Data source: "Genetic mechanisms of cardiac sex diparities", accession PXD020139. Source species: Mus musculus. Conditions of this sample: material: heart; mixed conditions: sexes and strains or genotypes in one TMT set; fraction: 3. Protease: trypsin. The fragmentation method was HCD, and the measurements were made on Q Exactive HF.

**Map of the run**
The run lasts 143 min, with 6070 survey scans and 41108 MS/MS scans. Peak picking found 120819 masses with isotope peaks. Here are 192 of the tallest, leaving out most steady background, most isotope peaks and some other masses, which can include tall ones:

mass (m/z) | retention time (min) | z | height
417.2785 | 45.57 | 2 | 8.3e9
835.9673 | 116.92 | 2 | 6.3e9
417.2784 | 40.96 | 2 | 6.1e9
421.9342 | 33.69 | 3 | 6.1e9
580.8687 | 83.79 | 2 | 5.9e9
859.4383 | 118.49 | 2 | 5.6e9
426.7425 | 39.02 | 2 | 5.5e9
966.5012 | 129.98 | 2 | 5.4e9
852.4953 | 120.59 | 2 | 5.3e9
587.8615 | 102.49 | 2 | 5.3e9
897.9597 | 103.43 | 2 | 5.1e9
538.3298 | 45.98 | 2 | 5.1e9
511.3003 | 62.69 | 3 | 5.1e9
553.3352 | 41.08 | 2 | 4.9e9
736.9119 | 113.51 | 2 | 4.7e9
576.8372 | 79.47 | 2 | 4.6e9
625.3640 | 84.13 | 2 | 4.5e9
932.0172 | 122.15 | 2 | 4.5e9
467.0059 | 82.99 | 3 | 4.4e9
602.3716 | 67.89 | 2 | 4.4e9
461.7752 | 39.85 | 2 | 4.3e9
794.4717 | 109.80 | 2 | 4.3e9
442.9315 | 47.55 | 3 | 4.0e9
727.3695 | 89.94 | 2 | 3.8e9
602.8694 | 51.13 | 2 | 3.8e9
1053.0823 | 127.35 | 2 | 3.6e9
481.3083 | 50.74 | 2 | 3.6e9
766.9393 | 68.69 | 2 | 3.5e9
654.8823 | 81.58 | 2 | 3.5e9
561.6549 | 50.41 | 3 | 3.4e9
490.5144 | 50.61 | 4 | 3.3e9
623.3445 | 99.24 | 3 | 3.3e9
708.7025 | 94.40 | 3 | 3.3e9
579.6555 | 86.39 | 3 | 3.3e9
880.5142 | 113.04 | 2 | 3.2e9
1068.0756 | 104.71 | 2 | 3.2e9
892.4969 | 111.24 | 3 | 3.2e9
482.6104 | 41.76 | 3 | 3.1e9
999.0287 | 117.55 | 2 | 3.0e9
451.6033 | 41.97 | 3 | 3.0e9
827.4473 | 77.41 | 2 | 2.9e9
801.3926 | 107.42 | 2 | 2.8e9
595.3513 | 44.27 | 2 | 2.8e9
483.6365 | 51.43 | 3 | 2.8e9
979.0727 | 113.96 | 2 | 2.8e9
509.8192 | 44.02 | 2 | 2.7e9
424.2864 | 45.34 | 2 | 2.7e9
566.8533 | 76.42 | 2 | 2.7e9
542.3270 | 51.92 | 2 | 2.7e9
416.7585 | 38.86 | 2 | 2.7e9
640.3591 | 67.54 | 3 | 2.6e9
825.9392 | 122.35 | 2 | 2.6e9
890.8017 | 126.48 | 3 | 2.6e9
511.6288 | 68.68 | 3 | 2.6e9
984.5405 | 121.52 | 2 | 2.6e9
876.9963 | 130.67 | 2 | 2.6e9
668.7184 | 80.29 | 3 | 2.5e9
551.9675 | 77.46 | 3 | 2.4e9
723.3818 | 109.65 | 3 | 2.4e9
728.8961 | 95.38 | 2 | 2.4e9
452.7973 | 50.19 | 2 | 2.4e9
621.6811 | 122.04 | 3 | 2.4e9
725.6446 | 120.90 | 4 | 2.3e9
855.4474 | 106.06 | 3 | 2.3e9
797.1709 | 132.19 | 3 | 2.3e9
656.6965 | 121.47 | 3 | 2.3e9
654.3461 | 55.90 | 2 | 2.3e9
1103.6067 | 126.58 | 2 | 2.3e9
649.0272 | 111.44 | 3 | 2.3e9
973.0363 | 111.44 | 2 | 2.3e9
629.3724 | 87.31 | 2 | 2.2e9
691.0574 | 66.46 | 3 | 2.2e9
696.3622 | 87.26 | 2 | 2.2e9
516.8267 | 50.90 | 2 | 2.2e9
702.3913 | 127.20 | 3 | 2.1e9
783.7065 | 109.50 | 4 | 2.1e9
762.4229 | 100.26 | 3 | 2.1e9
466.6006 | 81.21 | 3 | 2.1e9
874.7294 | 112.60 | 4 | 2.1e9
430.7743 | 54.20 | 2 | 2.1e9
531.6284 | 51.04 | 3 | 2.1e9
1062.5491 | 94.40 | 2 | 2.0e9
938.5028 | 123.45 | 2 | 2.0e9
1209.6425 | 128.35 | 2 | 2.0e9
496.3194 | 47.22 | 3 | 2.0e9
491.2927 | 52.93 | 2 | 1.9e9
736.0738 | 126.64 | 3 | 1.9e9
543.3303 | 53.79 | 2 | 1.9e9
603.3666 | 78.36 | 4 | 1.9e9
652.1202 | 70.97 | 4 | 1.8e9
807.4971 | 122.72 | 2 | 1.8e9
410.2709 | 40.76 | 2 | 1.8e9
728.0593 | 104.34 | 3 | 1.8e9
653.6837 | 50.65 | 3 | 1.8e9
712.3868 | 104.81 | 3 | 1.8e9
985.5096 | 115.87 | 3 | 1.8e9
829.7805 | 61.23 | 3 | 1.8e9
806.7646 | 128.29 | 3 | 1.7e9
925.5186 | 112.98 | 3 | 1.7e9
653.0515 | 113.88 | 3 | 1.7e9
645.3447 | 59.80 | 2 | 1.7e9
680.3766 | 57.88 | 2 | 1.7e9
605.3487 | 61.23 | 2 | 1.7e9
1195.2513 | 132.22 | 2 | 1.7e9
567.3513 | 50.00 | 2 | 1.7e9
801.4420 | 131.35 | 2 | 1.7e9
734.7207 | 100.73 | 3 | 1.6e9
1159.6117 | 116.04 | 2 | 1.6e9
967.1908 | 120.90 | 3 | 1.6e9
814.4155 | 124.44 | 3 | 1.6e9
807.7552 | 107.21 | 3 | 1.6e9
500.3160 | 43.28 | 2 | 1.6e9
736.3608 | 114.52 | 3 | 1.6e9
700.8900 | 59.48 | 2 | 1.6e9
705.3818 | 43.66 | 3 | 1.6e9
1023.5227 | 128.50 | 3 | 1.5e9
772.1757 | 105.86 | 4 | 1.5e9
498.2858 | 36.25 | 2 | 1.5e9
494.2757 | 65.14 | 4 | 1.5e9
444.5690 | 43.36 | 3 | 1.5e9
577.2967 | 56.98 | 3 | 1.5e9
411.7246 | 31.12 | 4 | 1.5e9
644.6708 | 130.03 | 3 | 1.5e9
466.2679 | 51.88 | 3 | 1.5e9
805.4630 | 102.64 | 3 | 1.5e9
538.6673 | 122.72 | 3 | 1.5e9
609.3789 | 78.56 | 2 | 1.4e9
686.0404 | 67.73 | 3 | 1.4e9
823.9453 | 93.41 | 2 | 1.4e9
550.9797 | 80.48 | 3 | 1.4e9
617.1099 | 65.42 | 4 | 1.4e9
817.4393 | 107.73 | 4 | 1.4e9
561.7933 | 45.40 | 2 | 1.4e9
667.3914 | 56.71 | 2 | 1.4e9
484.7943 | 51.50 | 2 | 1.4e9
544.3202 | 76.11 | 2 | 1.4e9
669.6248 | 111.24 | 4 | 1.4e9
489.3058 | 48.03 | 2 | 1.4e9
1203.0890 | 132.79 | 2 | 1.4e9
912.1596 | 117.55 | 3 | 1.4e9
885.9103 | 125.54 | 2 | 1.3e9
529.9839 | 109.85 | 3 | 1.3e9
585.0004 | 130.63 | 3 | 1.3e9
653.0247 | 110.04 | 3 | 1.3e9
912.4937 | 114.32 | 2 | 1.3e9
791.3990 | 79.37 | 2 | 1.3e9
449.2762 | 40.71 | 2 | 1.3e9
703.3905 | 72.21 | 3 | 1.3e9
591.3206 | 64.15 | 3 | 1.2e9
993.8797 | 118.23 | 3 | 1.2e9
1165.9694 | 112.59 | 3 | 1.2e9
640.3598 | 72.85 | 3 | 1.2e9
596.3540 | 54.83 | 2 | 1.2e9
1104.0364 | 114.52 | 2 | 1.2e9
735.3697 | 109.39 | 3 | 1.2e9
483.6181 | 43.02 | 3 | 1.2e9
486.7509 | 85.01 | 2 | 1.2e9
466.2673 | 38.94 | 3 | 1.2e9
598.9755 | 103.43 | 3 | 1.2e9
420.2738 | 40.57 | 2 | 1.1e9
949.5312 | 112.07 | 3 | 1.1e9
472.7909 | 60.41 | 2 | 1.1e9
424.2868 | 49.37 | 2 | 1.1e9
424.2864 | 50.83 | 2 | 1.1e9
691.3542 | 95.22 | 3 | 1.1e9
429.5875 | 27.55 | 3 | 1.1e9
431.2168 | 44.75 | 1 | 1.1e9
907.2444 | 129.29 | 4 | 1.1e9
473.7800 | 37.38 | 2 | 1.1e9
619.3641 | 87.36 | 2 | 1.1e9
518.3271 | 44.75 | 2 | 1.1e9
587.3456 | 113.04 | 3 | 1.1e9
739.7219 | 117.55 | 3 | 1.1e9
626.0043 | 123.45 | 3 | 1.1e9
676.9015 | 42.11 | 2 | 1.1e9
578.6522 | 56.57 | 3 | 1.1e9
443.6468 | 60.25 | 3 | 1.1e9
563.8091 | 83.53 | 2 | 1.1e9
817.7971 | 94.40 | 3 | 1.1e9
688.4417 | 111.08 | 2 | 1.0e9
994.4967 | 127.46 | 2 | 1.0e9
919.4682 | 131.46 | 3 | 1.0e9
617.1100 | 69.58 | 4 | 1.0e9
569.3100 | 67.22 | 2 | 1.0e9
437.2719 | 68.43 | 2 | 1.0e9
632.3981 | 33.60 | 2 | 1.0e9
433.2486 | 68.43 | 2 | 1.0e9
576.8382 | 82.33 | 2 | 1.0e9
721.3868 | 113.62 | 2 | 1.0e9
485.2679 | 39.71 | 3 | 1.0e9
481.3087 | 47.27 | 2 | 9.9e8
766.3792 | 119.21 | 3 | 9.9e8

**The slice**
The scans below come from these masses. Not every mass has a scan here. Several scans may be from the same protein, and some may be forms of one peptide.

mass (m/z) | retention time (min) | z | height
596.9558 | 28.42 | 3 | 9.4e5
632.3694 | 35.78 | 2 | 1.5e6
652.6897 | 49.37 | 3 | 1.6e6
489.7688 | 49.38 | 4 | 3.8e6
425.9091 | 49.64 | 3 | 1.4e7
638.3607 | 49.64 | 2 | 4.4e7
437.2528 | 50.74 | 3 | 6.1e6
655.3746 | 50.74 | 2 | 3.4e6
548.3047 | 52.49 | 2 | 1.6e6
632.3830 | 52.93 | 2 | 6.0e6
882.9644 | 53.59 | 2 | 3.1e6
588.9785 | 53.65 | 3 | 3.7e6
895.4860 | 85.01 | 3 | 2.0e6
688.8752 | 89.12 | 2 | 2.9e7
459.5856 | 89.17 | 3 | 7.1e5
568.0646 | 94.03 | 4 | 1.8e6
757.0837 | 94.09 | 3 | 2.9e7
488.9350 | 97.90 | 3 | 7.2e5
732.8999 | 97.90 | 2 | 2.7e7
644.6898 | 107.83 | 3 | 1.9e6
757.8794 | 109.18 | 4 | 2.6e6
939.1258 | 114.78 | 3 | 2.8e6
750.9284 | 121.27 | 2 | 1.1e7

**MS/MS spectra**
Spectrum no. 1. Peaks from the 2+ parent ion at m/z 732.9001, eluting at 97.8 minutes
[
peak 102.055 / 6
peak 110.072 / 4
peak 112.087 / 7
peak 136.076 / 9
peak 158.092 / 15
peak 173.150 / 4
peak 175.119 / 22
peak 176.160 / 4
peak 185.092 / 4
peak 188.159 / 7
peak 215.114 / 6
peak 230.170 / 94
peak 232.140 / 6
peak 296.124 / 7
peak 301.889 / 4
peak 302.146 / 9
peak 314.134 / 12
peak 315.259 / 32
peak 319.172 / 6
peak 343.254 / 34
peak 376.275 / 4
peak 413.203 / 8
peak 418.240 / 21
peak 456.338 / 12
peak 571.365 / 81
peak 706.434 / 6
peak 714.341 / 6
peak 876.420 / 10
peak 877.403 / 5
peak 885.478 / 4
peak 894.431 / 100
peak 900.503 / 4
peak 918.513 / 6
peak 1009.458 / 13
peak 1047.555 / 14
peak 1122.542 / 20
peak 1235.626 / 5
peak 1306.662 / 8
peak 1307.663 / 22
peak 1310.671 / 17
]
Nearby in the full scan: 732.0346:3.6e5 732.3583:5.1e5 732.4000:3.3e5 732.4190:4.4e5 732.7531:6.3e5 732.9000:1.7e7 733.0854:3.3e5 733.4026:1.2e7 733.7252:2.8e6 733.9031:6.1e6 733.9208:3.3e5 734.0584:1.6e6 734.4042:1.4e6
Candidate: (+229.16)-ILDYPSEVSGR 0.99
Matched peaks:
175.12: y1
232.14: y2
319.17: y3
418.24: y4
894.43: y8
1009.46: y9
1122.54: y10
343.25: b1
456.34: b2
571.37: b3
918.51: b6
1047.56: b7
158.09: y1-17
215.11: y2-17
302.15: y3-17
714.34: y7-17
876.42: y8-18
877.40: y8-17
900.50: b6-18
315.26: a1
185.09: int PS
296.12: int PSE-18
314.13: int PSE
413.20: int PSEV
102.06: Imm-E
112.09: Imm-R-17
136.08: Imm-Y
230.17: intact tag

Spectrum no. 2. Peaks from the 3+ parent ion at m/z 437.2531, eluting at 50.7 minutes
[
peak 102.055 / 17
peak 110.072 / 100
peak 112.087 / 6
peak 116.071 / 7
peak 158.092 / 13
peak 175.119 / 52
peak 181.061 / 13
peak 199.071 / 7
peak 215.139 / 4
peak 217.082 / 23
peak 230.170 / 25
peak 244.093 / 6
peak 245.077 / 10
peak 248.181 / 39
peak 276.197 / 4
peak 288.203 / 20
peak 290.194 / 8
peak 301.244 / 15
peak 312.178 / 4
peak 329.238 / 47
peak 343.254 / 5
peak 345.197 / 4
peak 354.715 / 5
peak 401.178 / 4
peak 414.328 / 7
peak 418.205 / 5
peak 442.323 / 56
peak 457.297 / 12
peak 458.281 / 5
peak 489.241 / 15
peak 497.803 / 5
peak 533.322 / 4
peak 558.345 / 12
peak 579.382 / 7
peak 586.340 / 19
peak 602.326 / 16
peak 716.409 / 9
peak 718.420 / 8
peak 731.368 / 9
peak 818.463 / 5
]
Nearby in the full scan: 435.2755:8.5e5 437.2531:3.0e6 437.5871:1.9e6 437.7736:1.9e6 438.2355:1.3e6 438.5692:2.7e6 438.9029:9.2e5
Candidate: (+229.16)-VIHELANER 0.99
Matched peaks:
175.12: y1
418.21: y3
489.24: y4
602.33: y5
731.37: y6
329.24: b1
442.32: b2
579.38: b3
290.19: b3^2+
354.72: b4^2+
158.09: y1-17
401.18: y3-17
301.24: a1
414.33: a2
244.09: int NE
102.06: Imm-E
110.07: Imm-H
112.09: Imm-R-17
230.17: intact tag

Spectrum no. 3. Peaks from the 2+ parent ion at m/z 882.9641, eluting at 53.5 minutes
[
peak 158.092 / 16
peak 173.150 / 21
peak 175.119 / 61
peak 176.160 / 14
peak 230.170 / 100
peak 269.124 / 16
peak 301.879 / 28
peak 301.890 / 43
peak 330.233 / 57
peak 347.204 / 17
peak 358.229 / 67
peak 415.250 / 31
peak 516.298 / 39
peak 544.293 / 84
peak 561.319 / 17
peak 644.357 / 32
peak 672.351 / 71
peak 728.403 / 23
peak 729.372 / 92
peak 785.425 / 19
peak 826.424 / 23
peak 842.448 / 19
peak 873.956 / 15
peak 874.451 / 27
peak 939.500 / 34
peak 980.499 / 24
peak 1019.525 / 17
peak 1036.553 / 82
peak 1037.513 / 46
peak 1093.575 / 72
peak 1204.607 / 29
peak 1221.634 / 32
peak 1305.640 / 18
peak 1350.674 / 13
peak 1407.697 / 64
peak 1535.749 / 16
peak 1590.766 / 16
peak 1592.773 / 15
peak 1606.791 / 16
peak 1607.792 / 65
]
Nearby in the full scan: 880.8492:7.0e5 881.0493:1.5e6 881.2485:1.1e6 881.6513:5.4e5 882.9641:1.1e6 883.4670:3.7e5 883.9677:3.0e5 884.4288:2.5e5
Candidate: (+229.16)-QGEQGPPGGPGNIATR 0.99
Matched peaks:
175.12: y1
347.20: y3
728.40: y7
785.43: y8
842.45: y9
939.50: y10
1036.55: y11
1093.58: y12
1221.63: y13
1350.67: y14
1407.70: y15
358.23: b1
415.25: b2
544.29: b3
672.35: b4
729.37: b5
826.42: b6
980.50: b8
1037.51: b9
1305.64: b12
158.09: y1-17
1204.61: y13-17
330.23: a1
516.30: a3
644.36: a4
873.96: parent-18^2+
874.45: parent-17^2+
269.12: int PGN
230.17: intact tag

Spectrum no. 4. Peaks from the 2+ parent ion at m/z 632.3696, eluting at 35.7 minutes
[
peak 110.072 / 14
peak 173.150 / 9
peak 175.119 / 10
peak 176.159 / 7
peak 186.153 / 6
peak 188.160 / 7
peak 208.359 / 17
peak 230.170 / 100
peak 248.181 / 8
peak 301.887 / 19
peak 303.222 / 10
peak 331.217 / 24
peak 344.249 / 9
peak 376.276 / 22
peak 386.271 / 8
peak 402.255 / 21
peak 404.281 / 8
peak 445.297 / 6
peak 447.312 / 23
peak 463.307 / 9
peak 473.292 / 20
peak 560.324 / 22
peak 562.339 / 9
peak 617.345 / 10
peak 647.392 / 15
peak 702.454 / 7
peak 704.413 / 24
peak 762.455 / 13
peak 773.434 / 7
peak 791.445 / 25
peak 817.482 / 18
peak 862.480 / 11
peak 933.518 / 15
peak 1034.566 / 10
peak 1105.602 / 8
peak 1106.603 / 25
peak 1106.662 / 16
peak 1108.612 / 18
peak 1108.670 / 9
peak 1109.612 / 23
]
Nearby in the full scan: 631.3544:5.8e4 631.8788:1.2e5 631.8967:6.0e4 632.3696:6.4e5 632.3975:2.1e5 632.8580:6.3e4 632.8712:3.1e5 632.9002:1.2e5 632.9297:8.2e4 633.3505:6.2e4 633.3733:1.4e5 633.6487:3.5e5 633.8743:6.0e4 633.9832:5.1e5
Candidate: (+229.16)-TAASGPSSK(+229.16) 0.99
Matched peaks:
376.28: y1
463.31: y2
647.39: y4
704.41: y5
791.45: y6
862.48: y7
933.52: y8
331.22: b1
402.26: b2
473.29: b3
560.32: b4
617.35: b5
773.43: y6-18
303.22: a1
445.30: a3
230.17: intact tag

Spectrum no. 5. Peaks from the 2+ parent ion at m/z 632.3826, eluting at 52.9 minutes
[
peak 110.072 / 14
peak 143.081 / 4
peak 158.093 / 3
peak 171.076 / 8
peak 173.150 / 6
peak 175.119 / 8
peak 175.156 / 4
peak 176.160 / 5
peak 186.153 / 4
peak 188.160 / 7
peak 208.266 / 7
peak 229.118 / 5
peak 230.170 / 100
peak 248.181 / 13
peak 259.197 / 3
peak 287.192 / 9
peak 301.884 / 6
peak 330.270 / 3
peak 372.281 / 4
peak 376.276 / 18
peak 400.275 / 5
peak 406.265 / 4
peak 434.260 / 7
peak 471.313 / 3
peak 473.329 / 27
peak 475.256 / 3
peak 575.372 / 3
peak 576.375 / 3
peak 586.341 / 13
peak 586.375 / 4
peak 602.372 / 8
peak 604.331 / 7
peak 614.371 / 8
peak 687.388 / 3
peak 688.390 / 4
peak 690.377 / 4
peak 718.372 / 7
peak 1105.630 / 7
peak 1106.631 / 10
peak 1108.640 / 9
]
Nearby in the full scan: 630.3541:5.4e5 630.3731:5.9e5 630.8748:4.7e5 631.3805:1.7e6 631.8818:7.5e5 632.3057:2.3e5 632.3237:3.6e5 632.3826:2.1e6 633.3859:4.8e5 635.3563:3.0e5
Candidate: (+229.16)-GLASEAQK(+229.16) with an M+2 precursor 0.70
Matched peaks:
376.28: y1
575.37: y3
287.19: b1
400.28: b2
471.31: b3
687.39: b5
259.20: a1
372.28: a2
230.17: intact tag
576.38: y3 isotope
688.39: b5 isotope

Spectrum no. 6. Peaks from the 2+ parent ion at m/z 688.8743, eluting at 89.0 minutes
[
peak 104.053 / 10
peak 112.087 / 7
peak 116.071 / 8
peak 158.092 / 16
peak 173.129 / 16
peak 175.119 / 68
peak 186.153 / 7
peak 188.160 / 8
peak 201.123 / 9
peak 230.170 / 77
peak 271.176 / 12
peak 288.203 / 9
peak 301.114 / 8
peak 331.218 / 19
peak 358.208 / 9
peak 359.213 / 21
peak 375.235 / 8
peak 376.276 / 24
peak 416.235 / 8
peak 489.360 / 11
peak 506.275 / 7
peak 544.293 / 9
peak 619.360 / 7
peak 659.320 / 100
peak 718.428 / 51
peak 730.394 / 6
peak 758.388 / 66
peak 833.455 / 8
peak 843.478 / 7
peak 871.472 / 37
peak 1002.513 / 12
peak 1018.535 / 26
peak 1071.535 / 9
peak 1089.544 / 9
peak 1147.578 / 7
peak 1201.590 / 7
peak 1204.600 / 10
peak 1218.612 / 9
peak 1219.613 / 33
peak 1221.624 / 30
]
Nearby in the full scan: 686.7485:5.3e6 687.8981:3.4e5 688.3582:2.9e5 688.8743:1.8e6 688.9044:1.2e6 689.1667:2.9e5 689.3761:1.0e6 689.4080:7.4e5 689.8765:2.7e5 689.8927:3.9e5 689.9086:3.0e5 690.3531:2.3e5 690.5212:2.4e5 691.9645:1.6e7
Candidate: (+229.16)-EGQDVIMSIR 0.99
Matched peaks:
175.12: y1
288.20: y2
375.24: y3
506.28: y4
619.36: y5
718.43: y6
833.46: y7
1018.54: y9
359.21: b1
416.24: b2
544.29: b3
659.32: b4
758.39: b5
871.47: b6
1002.51: b7
1089.54: b8
158.09: y1-17
271.18: y2-17
358.21: y3-17
1071.54: b8-18
331.22: a1
730.39: a5
843.48: a6
173.13: int SI-28
201.12: int SI
301.11: int GQD
104.05: Imm-M
112.09: Imm-R-17
230.17: intact tag

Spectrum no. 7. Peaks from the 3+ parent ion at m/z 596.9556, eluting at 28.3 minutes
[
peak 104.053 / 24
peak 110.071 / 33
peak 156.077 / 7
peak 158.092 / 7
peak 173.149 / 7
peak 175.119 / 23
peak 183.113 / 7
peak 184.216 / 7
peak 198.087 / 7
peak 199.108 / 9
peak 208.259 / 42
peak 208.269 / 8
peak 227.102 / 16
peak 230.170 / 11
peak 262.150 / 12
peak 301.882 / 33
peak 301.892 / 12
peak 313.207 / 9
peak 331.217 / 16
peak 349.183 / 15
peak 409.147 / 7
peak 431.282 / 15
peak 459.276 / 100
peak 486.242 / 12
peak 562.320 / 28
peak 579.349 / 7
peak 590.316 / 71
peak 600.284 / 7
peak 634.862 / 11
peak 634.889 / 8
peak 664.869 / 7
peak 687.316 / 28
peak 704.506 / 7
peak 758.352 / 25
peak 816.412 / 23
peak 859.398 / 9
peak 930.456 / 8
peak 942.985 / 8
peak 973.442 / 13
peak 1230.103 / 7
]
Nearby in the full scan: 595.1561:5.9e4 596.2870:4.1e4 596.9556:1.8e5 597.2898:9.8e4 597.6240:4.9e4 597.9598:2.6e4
Candidate: (+229.16)-TQMPENTASNHSSR 0.99
Matched peaks:
175.12: y1
262.15: y2
349.18: y3
486.24: y4
600.28: y5
687.32: y6
758.35: y7
859.40: y8
973.44: y9
331.22: b1
459.28: b2
590.32: b3
816.41: b5
930.46: b6
158.09: y1-17
431.28: a2
562.32: a3
199.11: int PE-28
227.10: int PE
104.05: Imm-M
110.07: Imm-H
230.17: intact tag

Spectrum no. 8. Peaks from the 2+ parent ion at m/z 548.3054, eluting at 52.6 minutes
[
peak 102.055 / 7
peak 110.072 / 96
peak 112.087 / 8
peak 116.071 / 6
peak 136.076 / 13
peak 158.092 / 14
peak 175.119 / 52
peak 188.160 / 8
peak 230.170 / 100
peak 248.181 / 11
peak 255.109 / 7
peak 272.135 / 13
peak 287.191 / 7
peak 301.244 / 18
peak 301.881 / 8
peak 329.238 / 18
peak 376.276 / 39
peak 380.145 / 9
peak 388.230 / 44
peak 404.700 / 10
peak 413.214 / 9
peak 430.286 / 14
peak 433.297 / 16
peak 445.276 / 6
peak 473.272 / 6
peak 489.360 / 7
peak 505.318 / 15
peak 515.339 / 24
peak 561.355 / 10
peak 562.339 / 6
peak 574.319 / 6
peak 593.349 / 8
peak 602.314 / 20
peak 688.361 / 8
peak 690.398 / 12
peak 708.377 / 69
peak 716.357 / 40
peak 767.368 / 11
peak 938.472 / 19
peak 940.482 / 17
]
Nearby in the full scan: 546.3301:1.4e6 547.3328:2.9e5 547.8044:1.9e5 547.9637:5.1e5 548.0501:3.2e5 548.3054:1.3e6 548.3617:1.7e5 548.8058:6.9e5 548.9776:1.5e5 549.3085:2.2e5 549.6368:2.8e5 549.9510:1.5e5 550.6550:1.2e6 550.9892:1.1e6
Candidate: (+229.16)-VTYDVNR 0.98
Matched peaks:
175.12: y1
388.23: y3
767.37: y6
329.24: b1
430.29: b2
593.35: b3
708.38: b4
158.09: y1-17
272.14: y2-17
301.24: a1
380.15: int TYD
112.09: Imm-R-17
136.08: Imm-Y
230.17: intact tag
Probably co-isolated: (+229.16)-GWENHVEGQK(+229.16) [z=3] - y1 376.28, b2 473.27, y3 561.36, b3 602.31, y4 690.40, b4 716.36

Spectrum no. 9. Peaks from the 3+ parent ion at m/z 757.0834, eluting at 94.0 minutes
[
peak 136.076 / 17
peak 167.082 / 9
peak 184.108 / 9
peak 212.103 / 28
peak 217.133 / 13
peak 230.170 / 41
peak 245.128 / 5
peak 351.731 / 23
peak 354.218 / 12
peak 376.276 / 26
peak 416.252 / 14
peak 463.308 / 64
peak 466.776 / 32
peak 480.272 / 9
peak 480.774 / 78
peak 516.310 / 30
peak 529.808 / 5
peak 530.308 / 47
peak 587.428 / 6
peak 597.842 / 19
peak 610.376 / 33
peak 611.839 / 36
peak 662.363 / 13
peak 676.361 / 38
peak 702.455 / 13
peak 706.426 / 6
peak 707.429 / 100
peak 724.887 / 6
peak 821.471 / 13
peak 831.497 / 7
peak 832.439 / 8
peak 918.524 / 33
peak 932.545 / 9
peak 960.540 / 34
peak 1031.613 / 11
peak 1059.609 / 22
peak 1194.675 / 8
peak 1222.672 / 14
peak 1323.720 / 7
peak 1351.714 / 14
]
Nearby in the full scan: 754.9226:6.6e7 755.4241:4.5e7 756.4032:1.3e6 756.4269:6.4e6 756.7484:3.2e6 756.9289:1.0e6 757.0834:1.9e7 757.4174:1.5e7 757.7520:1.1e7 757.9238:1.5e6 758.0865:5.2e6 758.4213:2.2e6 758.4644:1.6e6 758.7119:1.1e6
Candidate: (+229.16)-K(+229.16)DEEVYEPNPFSK(+229.16) 0.99
Matched peaks:
376.28: y1
463.31: y2
610.38: y3
707.43: y4
354.22: y4^2+
821.47: y5
918.52: y6
587.43: b1
702.46: b2
351.73: b2^2+
831.50: b3
416.25: b3^2+
960.54: b4
480.77: b4^2+
1059.61: b5
530.31: b5^2+
1222.67: b6
611.84: b6^2+
1351.71: b7
676.36: b7^2+
724.89: b8^2+
932.55: a4
1031.61: a5
1194.68: a6
1323.72: a7
184.11: int PN-28
212.10: int PN
217.13: int PF-28
245.13: int PF
136.08: Imm-Y
230.17: intact tag

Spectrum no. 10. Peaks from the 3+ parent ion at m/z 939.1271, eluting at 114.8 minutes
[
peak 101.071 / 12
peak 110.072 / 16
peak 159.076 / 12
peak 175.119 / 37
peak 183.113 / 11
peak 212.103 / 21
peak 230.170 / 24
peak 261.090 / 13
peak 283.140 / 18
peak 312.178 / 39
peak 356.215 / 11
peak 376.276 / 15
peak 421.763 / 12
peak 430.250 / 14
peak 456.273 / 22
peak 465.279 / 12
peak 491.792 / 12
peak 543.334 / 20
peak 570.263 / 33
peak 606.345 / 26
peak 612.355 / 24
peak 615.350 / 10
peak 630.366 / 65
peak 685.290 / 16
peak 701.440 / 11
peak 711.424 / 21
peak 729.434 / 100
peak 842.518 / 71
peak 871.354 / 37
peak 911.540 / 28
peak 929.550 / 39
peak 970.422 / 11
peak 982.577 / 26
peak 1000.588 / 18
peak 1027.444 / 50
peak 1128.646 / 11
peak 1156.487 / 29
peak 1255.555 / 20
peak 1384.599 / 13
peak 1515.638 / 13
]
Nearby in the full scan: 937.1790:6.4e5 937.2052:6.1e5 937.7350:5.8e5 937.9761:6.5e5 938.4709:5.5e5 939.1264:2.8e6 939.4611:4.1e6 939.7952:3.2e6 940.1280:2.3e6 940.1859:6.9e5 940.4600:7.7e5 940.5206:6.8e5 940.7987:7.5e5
Candidate: (+229.16)-AELSVLSAQTAMEVEGVGEDEEHR 0.99
Matched peaks:
175.12: y1
312.18: y2
570.26: y4
685.29: y5
871.35: y7
970.42: y8
1027.44: y9
1156.49: y10
1255.56: y11
1384.60: y12
1515.64: y13
430.25: b2
543.33: b3
630.37: b4
729.43: b5
842.52: b6
929.55: b7
1000.59: b8
1128.65: b9
612.36: b4-18
711.42: b5-18
911.54: b7-18
982.58: b8-18
701.44: a5
159.08: int SA
261.09: int ME
101.07: Imm-Q
110.07: Imm-H
230.17: intact tag

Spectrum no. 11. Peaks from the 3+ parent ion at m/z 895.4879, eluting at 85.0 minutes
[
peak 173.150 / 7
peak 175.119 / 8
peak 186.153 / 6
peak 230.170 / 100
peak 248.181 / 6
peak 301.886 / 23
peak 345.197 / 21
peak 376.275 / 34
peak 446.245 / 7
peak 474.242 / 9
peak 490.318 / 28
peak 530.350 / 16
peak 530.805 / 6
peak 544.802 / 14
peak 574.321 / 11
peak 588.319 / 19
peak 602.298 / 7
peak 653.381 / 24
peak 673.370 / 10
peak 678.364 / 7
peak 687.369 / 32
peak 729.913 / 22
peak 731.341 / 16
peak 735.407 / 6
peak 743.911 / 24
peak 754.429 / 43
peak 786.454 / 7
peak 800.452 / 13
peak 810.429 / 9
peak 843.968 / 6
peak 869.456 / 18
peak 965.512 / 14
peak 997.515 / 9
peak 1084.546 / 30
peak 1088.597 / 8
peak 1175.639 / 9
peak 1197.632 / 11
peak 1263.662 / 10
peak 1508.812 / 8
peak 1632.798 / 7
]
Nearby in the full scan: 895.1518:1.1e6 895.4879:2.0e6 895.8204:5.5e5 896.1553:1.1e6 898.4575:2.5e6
Candidate: (+229.16)-DEQEK(+229.16)SPTLLSQDTYNK(+229.16) with an M+1 precursor 0.99
Matched peaks:
376.28: y1
490.32: y2
653.38: y3
754.43: y4
869.46: y5
997.52: y6
1084.55: y7
1197.63: y8
1508.81: y11
345.20: b1
474.24: b2
602.30: b3
731.34: b4
1088.60: b5
544.80: b5^2+
1175.64: b6
588.32: b6^2+
687.37: b8^2+
743.91: b9^2+
800.45: b10^2+
843.97: b11^2+
965.51: b13^2+
678.36: b8-18^2+
446.25: a2
230.17: intact tag

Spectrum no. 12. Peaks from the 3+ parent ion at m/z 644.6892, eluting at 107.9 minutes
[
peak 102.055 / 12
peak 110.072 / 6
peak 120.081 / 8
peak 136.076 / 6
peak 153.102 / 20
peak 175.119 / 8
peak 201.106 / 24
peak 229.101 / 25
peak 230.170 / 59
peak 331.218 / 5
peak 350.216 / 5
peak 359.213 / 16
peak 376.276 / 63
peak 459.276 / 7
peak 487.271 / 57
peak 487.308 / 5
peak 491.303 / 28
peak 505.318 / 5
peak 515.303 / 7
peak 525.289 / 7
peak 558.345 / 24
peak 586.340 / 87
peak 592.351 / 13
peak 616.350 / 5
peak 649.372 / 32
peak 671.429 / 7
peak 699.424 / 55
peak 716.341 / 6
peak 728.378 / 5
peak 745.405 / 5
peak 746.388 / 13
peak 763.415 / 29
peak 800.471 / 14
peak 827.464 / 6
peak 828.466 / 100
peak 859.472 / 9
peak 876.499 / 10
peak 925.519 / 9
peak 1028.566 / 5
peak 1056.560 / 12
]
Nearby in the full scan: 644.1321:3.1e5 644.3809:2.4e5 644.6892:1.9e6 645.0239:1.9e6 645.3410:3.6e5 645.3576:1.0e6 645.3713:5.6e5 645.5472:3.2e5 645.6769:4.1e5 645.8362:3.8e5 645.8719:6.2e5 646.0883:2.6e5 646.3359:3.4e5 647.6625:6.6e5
Candidate: (+229.16)-EQVLEPMLNGTDK(+229.16) 0.99
Matched peaks:
376.28: y1
491.30: y2
592.35: y3
649.37: y4
763.42: y5
876.50: y6
525.29: y12^3+
359.21: b1
487.27: b2
586.34: b3
699.42: b4
828.47: b5
925.52: b6
1056.56: b7
745.41: y5-18
746.39: y5-17
859.47: y6-17
331.22: a1
459.28: a2
558.35: a3
671.43: a4
800.47: a5
1028.57: a7
201.11: int PM-28
229.10: int PM
102.06: Imm-E
230.17: intact tag

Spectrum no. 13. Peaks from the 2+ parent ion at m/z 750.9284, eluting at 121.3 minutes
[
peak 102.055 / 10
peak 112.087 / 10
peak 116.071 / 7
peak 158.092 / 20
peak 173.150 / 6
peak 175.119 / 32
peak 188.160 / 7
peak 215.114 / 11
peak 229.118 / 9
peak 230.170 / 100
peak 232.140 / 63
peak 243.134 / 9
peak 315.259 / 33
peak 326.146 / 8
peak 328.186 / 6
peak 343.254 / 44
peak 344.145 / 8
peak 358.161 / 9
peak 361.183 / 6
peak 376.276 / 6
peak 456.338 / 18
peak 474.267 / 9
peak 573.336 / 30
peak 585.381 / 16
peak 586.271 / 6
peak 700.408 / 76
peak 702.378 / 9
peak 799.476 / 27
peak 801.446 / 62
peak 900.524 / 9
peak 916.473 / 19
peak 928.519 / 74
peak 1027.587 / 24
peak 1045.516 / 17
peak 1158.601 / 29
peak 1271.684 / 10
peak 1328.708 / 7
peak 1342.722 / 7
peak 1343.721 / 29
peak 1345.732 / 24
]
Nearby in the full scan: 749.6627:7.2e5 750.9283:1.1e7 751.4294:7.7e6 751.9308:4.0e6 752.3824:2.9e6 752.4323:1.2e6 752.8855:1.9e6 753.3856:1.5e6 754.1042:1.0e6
Candidate: (+229.16)-LLEDVEVLEGR 0.99
Matched peaks:
175.12: y1
232.14: y2
361.18: y3
474.27: y4
573.34: y5
702.38: y6
801.45: y7
916.47: y8
1045.52: y9
1158.60: y10
343.25: b1
456.34: b2
585.38: b3
700.41: b4
799.48: b5
928.52: b6
1027.59: b7
158.09: y1-17
215.11: y2-17
315.26: a1
900.52: a6
229.12: int VE
243.13: int LE
328.19: int VEV
344.15: int EDV
358.16: int LED
102.06: Imm-E
112.09: Imm-R-17
230.17: intact tag

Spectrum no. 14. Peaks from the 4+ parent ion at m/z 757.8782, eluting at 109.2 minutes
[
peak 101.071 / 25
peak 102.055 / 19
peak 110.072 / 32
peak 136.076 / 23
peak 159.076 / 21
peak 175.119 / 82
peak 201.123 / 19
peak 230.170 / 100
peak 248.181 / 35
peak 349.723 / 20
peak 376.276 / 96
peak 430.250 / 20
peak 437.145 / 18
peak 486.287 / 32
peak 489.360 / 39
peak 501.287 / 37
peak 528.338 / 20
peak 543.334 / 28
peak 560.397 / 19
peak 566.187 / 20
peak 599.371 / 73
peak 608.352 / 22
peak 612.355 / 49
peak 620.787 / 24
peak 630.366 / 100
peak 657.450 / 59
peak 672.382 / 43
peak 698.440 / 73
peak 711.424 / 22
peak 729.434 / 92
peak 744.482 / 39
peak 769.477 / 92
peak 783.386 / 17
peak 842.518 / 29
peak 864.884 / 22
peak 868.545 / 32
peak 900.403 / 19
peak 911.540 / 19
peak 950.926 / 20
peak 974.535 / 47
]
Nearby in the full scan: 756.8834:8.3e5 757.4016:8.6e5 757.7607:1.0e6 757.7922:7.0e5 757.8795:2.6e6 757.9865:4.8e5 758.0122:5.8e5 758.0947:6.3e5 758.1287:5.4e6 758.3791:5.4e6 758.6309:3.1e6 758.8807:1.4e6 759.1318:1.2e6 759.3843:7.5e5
Relative to scan 10, the neutral mass is about 213.12 Da heavier. The peaks in common include scan 10's b2, b3, b4, b5, b6 and y1. Moved by the same mass: scan 10's y4 to 783.39 (y6 here).
Candidate: (+229.16)-AELSVLSAQTAMEVEGVGEDEEHRGR 0.90
Matched peaks:
175.12: y1
783.39: y6
620.79: y11^2+
864.88: y15^2+
900.40: y16^2+
950.93: y17^2+
430.25: b2
543.33: b3
630.37: b4
729.43: b5
842.52: b6
612.36: b4-18
711.42: b5-18
911.54: b7-18
101.07: Imm-Q
102.06: Imm-E
110.07: Imm-H
230.17: intact tag

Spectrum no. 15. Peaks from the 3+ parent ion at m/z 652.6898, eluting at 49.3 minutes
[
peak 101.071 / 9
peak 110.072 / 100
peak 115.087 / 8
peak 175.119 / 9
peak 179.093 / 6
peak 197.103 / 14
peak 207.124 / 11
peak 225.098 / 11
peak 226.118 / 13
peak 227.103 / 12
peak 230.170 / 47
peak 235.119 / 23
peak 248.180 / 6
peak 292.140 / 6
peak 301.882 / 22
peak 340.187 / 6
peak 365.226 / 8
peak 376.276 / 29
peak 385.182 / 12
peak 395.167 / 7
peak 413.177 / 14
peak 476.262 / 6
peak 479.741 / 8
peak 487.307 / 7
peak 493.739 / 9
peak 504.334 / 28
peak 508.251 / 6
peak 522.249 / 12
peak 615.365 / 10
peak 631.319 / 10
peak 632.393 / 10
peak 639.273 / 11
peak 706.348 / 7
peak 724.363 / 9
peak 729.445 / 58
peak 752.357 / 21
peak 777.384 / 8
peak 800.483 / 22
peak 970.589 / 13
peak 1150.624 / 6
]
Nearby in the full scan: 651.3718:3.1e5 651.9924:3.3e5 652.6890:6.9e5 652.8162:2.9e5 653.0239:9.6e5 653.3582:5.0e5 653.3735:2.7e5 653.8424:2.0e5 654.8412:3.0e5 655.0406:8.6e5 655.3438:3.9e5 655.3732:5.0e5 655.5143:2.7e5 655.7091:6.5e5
Candidate: TSSHPEIPHGIAPQQK(+229.16) 0.99
Matched peaks:
376.28: y1
504.33: y2
632.39: y3
729.45: y4
365.23: y4^2+
800.48: y5
970.59: y7
413.18: b4
639.27: b6
752.36: b7
493.74: b9^2+
522.25: b10^2+
487.31: y2-17
615.37: y3-17
395.17: b4-18
385.18: a4
724.36: a7
197.10: int SH-28
207.12: int HP-28
225.10: int SH
226.12: int PQ
227.10: int PE
235.12: int HP
292.14: int PHG
340.19: int PEI
476.26: int PHGIA
631.32: int PEIPHG
101.07: Imm-Q
110.07: Imm-H
230.17: intact tag

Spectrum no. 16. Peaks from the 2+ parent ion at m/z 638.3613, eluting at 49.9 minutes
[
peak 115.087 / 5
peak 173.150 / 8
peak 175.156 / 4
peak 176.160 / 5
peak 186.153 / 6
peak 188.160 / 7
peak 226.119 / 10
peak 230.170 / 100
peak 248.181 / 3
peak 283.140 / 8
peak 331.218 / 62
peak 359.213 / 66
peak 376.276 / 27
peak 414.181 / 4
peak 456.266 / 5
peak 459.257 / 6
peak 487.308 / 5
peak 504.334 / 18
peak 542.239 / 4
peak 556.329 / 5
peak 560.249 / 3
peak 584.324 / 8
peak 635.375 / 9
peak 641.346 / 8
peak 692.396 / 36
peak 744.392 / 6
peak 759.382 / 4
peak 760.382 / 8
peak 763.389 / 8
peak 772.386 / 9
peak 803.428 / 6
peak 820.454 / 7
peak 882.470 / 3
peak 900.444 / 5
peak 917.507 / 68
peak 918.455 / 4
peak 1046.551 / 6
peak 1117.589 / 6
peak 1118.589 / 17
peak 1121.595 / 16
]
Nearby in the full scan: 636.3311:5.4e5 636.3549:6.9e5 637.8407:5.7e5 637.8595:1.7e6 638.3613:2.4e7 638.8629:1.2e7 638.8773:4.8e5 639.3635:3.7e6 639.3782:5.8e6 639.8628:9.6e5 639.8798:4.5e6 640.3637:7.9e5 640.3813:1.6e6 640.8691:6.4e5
Candidate: (+229.16)-EPQGMQK(+229.16) 0.99
Matched peaks:
376.28: y1
504.33: y2
635.38: y3
692.40: y4
820.45: y5
917.51: y6
459.26: y6^2+
359.21: b1
456.27: b2
584.32: b3
641.35: b4
772.39: b5
900.44: b6
487.31: y2-17
803.43: y5-17
331.22: a1
556.33: a3
744.39: a5
226.12: int PQ
283.14: int PQG
414.18: int PQGM
542.24: int PQGMQ
230.17: intact tag

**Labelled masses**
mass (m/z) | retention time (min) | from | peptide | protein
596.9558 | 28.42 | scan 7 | (+229.16)-TQMPENTASNHSSR | Mlip
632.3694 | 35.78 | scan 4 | (+229.16)-TAASGPSSK(+229.16) | Speg
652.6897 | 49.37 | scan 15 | TSSHPEIPHGIAPQQK(+229.16) | Mlip
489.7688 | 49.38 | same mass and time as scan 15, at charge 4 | TSSHPEIPHGIAPQQK(+229.16) | Mlip
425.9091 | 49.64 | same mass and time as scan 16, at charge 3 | (+229.16)-EPQGMQK(+229.16) | Mlip
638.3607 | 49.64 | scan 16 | (+229.16)-EPQGMQK(+229.16) | Mlip
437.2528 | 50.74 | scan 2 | (+229.16)-VIHELANER | Top2b
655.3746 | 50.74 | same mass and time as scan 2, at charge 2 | (+229.16)-VIHELANER | Top2b
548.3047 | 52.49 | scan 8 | (+229.16)-VTYDVNR | Itih1
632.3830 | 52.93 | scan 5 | (+229.16)-GLASEAQK(+229.16) with an M+2 precursor (uncertain) | Mlip, if the peptide is right
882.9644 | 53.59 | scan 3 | (+229.16)-QGEQGPPGGPGNIATR | Mlip
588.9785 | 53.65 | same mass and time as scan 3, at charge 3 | (+229.16)-QGEQGPPGGPGNIATR | Mlip
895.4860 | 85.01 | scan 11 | (+229.16)-DEQEK(+229.16)SPTLLSQDTYNK(+229.16) with an M+1 precursor | Mlip
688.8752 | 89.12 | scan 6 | (+229.16)-EGQDVIMSIR | Speg
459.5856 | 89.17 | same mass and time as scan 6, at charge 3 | (+229.16)-EGQDVIMSIR | Speg
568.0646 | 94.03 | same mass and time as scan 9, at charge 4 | (+229.16)-K(+229.16)DEEVYEPNPFSK(+229.16) | Mlip
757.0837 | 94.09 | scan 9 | (+229.16)-K(+229.16)DEEVYEPNPFSK(+229.16) | Mlip
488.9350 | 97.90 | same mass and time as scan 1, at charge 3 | (+229.16)-ILDYPSEVSGR | Mlip
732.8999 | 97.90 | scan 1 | (+229.16)-ILDYPSEVSGR | Mlip
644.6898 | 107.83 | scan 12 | (+229.16)-EQVLEPMLNGTDK(+229.16) | Top2b
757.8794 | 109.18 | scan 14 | (+229.16)-AELSVLSAQTAMEVEGVGEDEEHRGR | Speg
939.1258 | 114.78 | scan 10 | (+229.16)-AELSVLSAQTAMEVEGVGEDEEHR | Speg
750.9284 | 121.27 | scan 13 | (+229.16)-LLEDVEVLEGR | Speg

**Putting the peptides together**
- Scans 1, 3, 7, 9, 11, 15 and 16: 7 peptides of Muscular LMNA-interacting protein (Mlip, Q5FW52). These scans cover residues 88-98, 109-115, 139-154, 180-195, 666-679, 856-868 and 933-949 of its 967 residues. Scan 5 may belong here too.
- Scans 2 and 12: 2 peptides of DNA topoisomerase 2-beta (Top2b, Q64511). These scans cover residues 297-305 and 946-958 of its 1612 residues.
- Scans 4, 6, 10, 13 and 14: 5 peptides of Striated muscle-specific serine/threonine-protein kinase (Speg, Q62407). These scans cover residues 887-896, 1074-1084, 1163-1171 and 1575-1600 of its 3262 residues.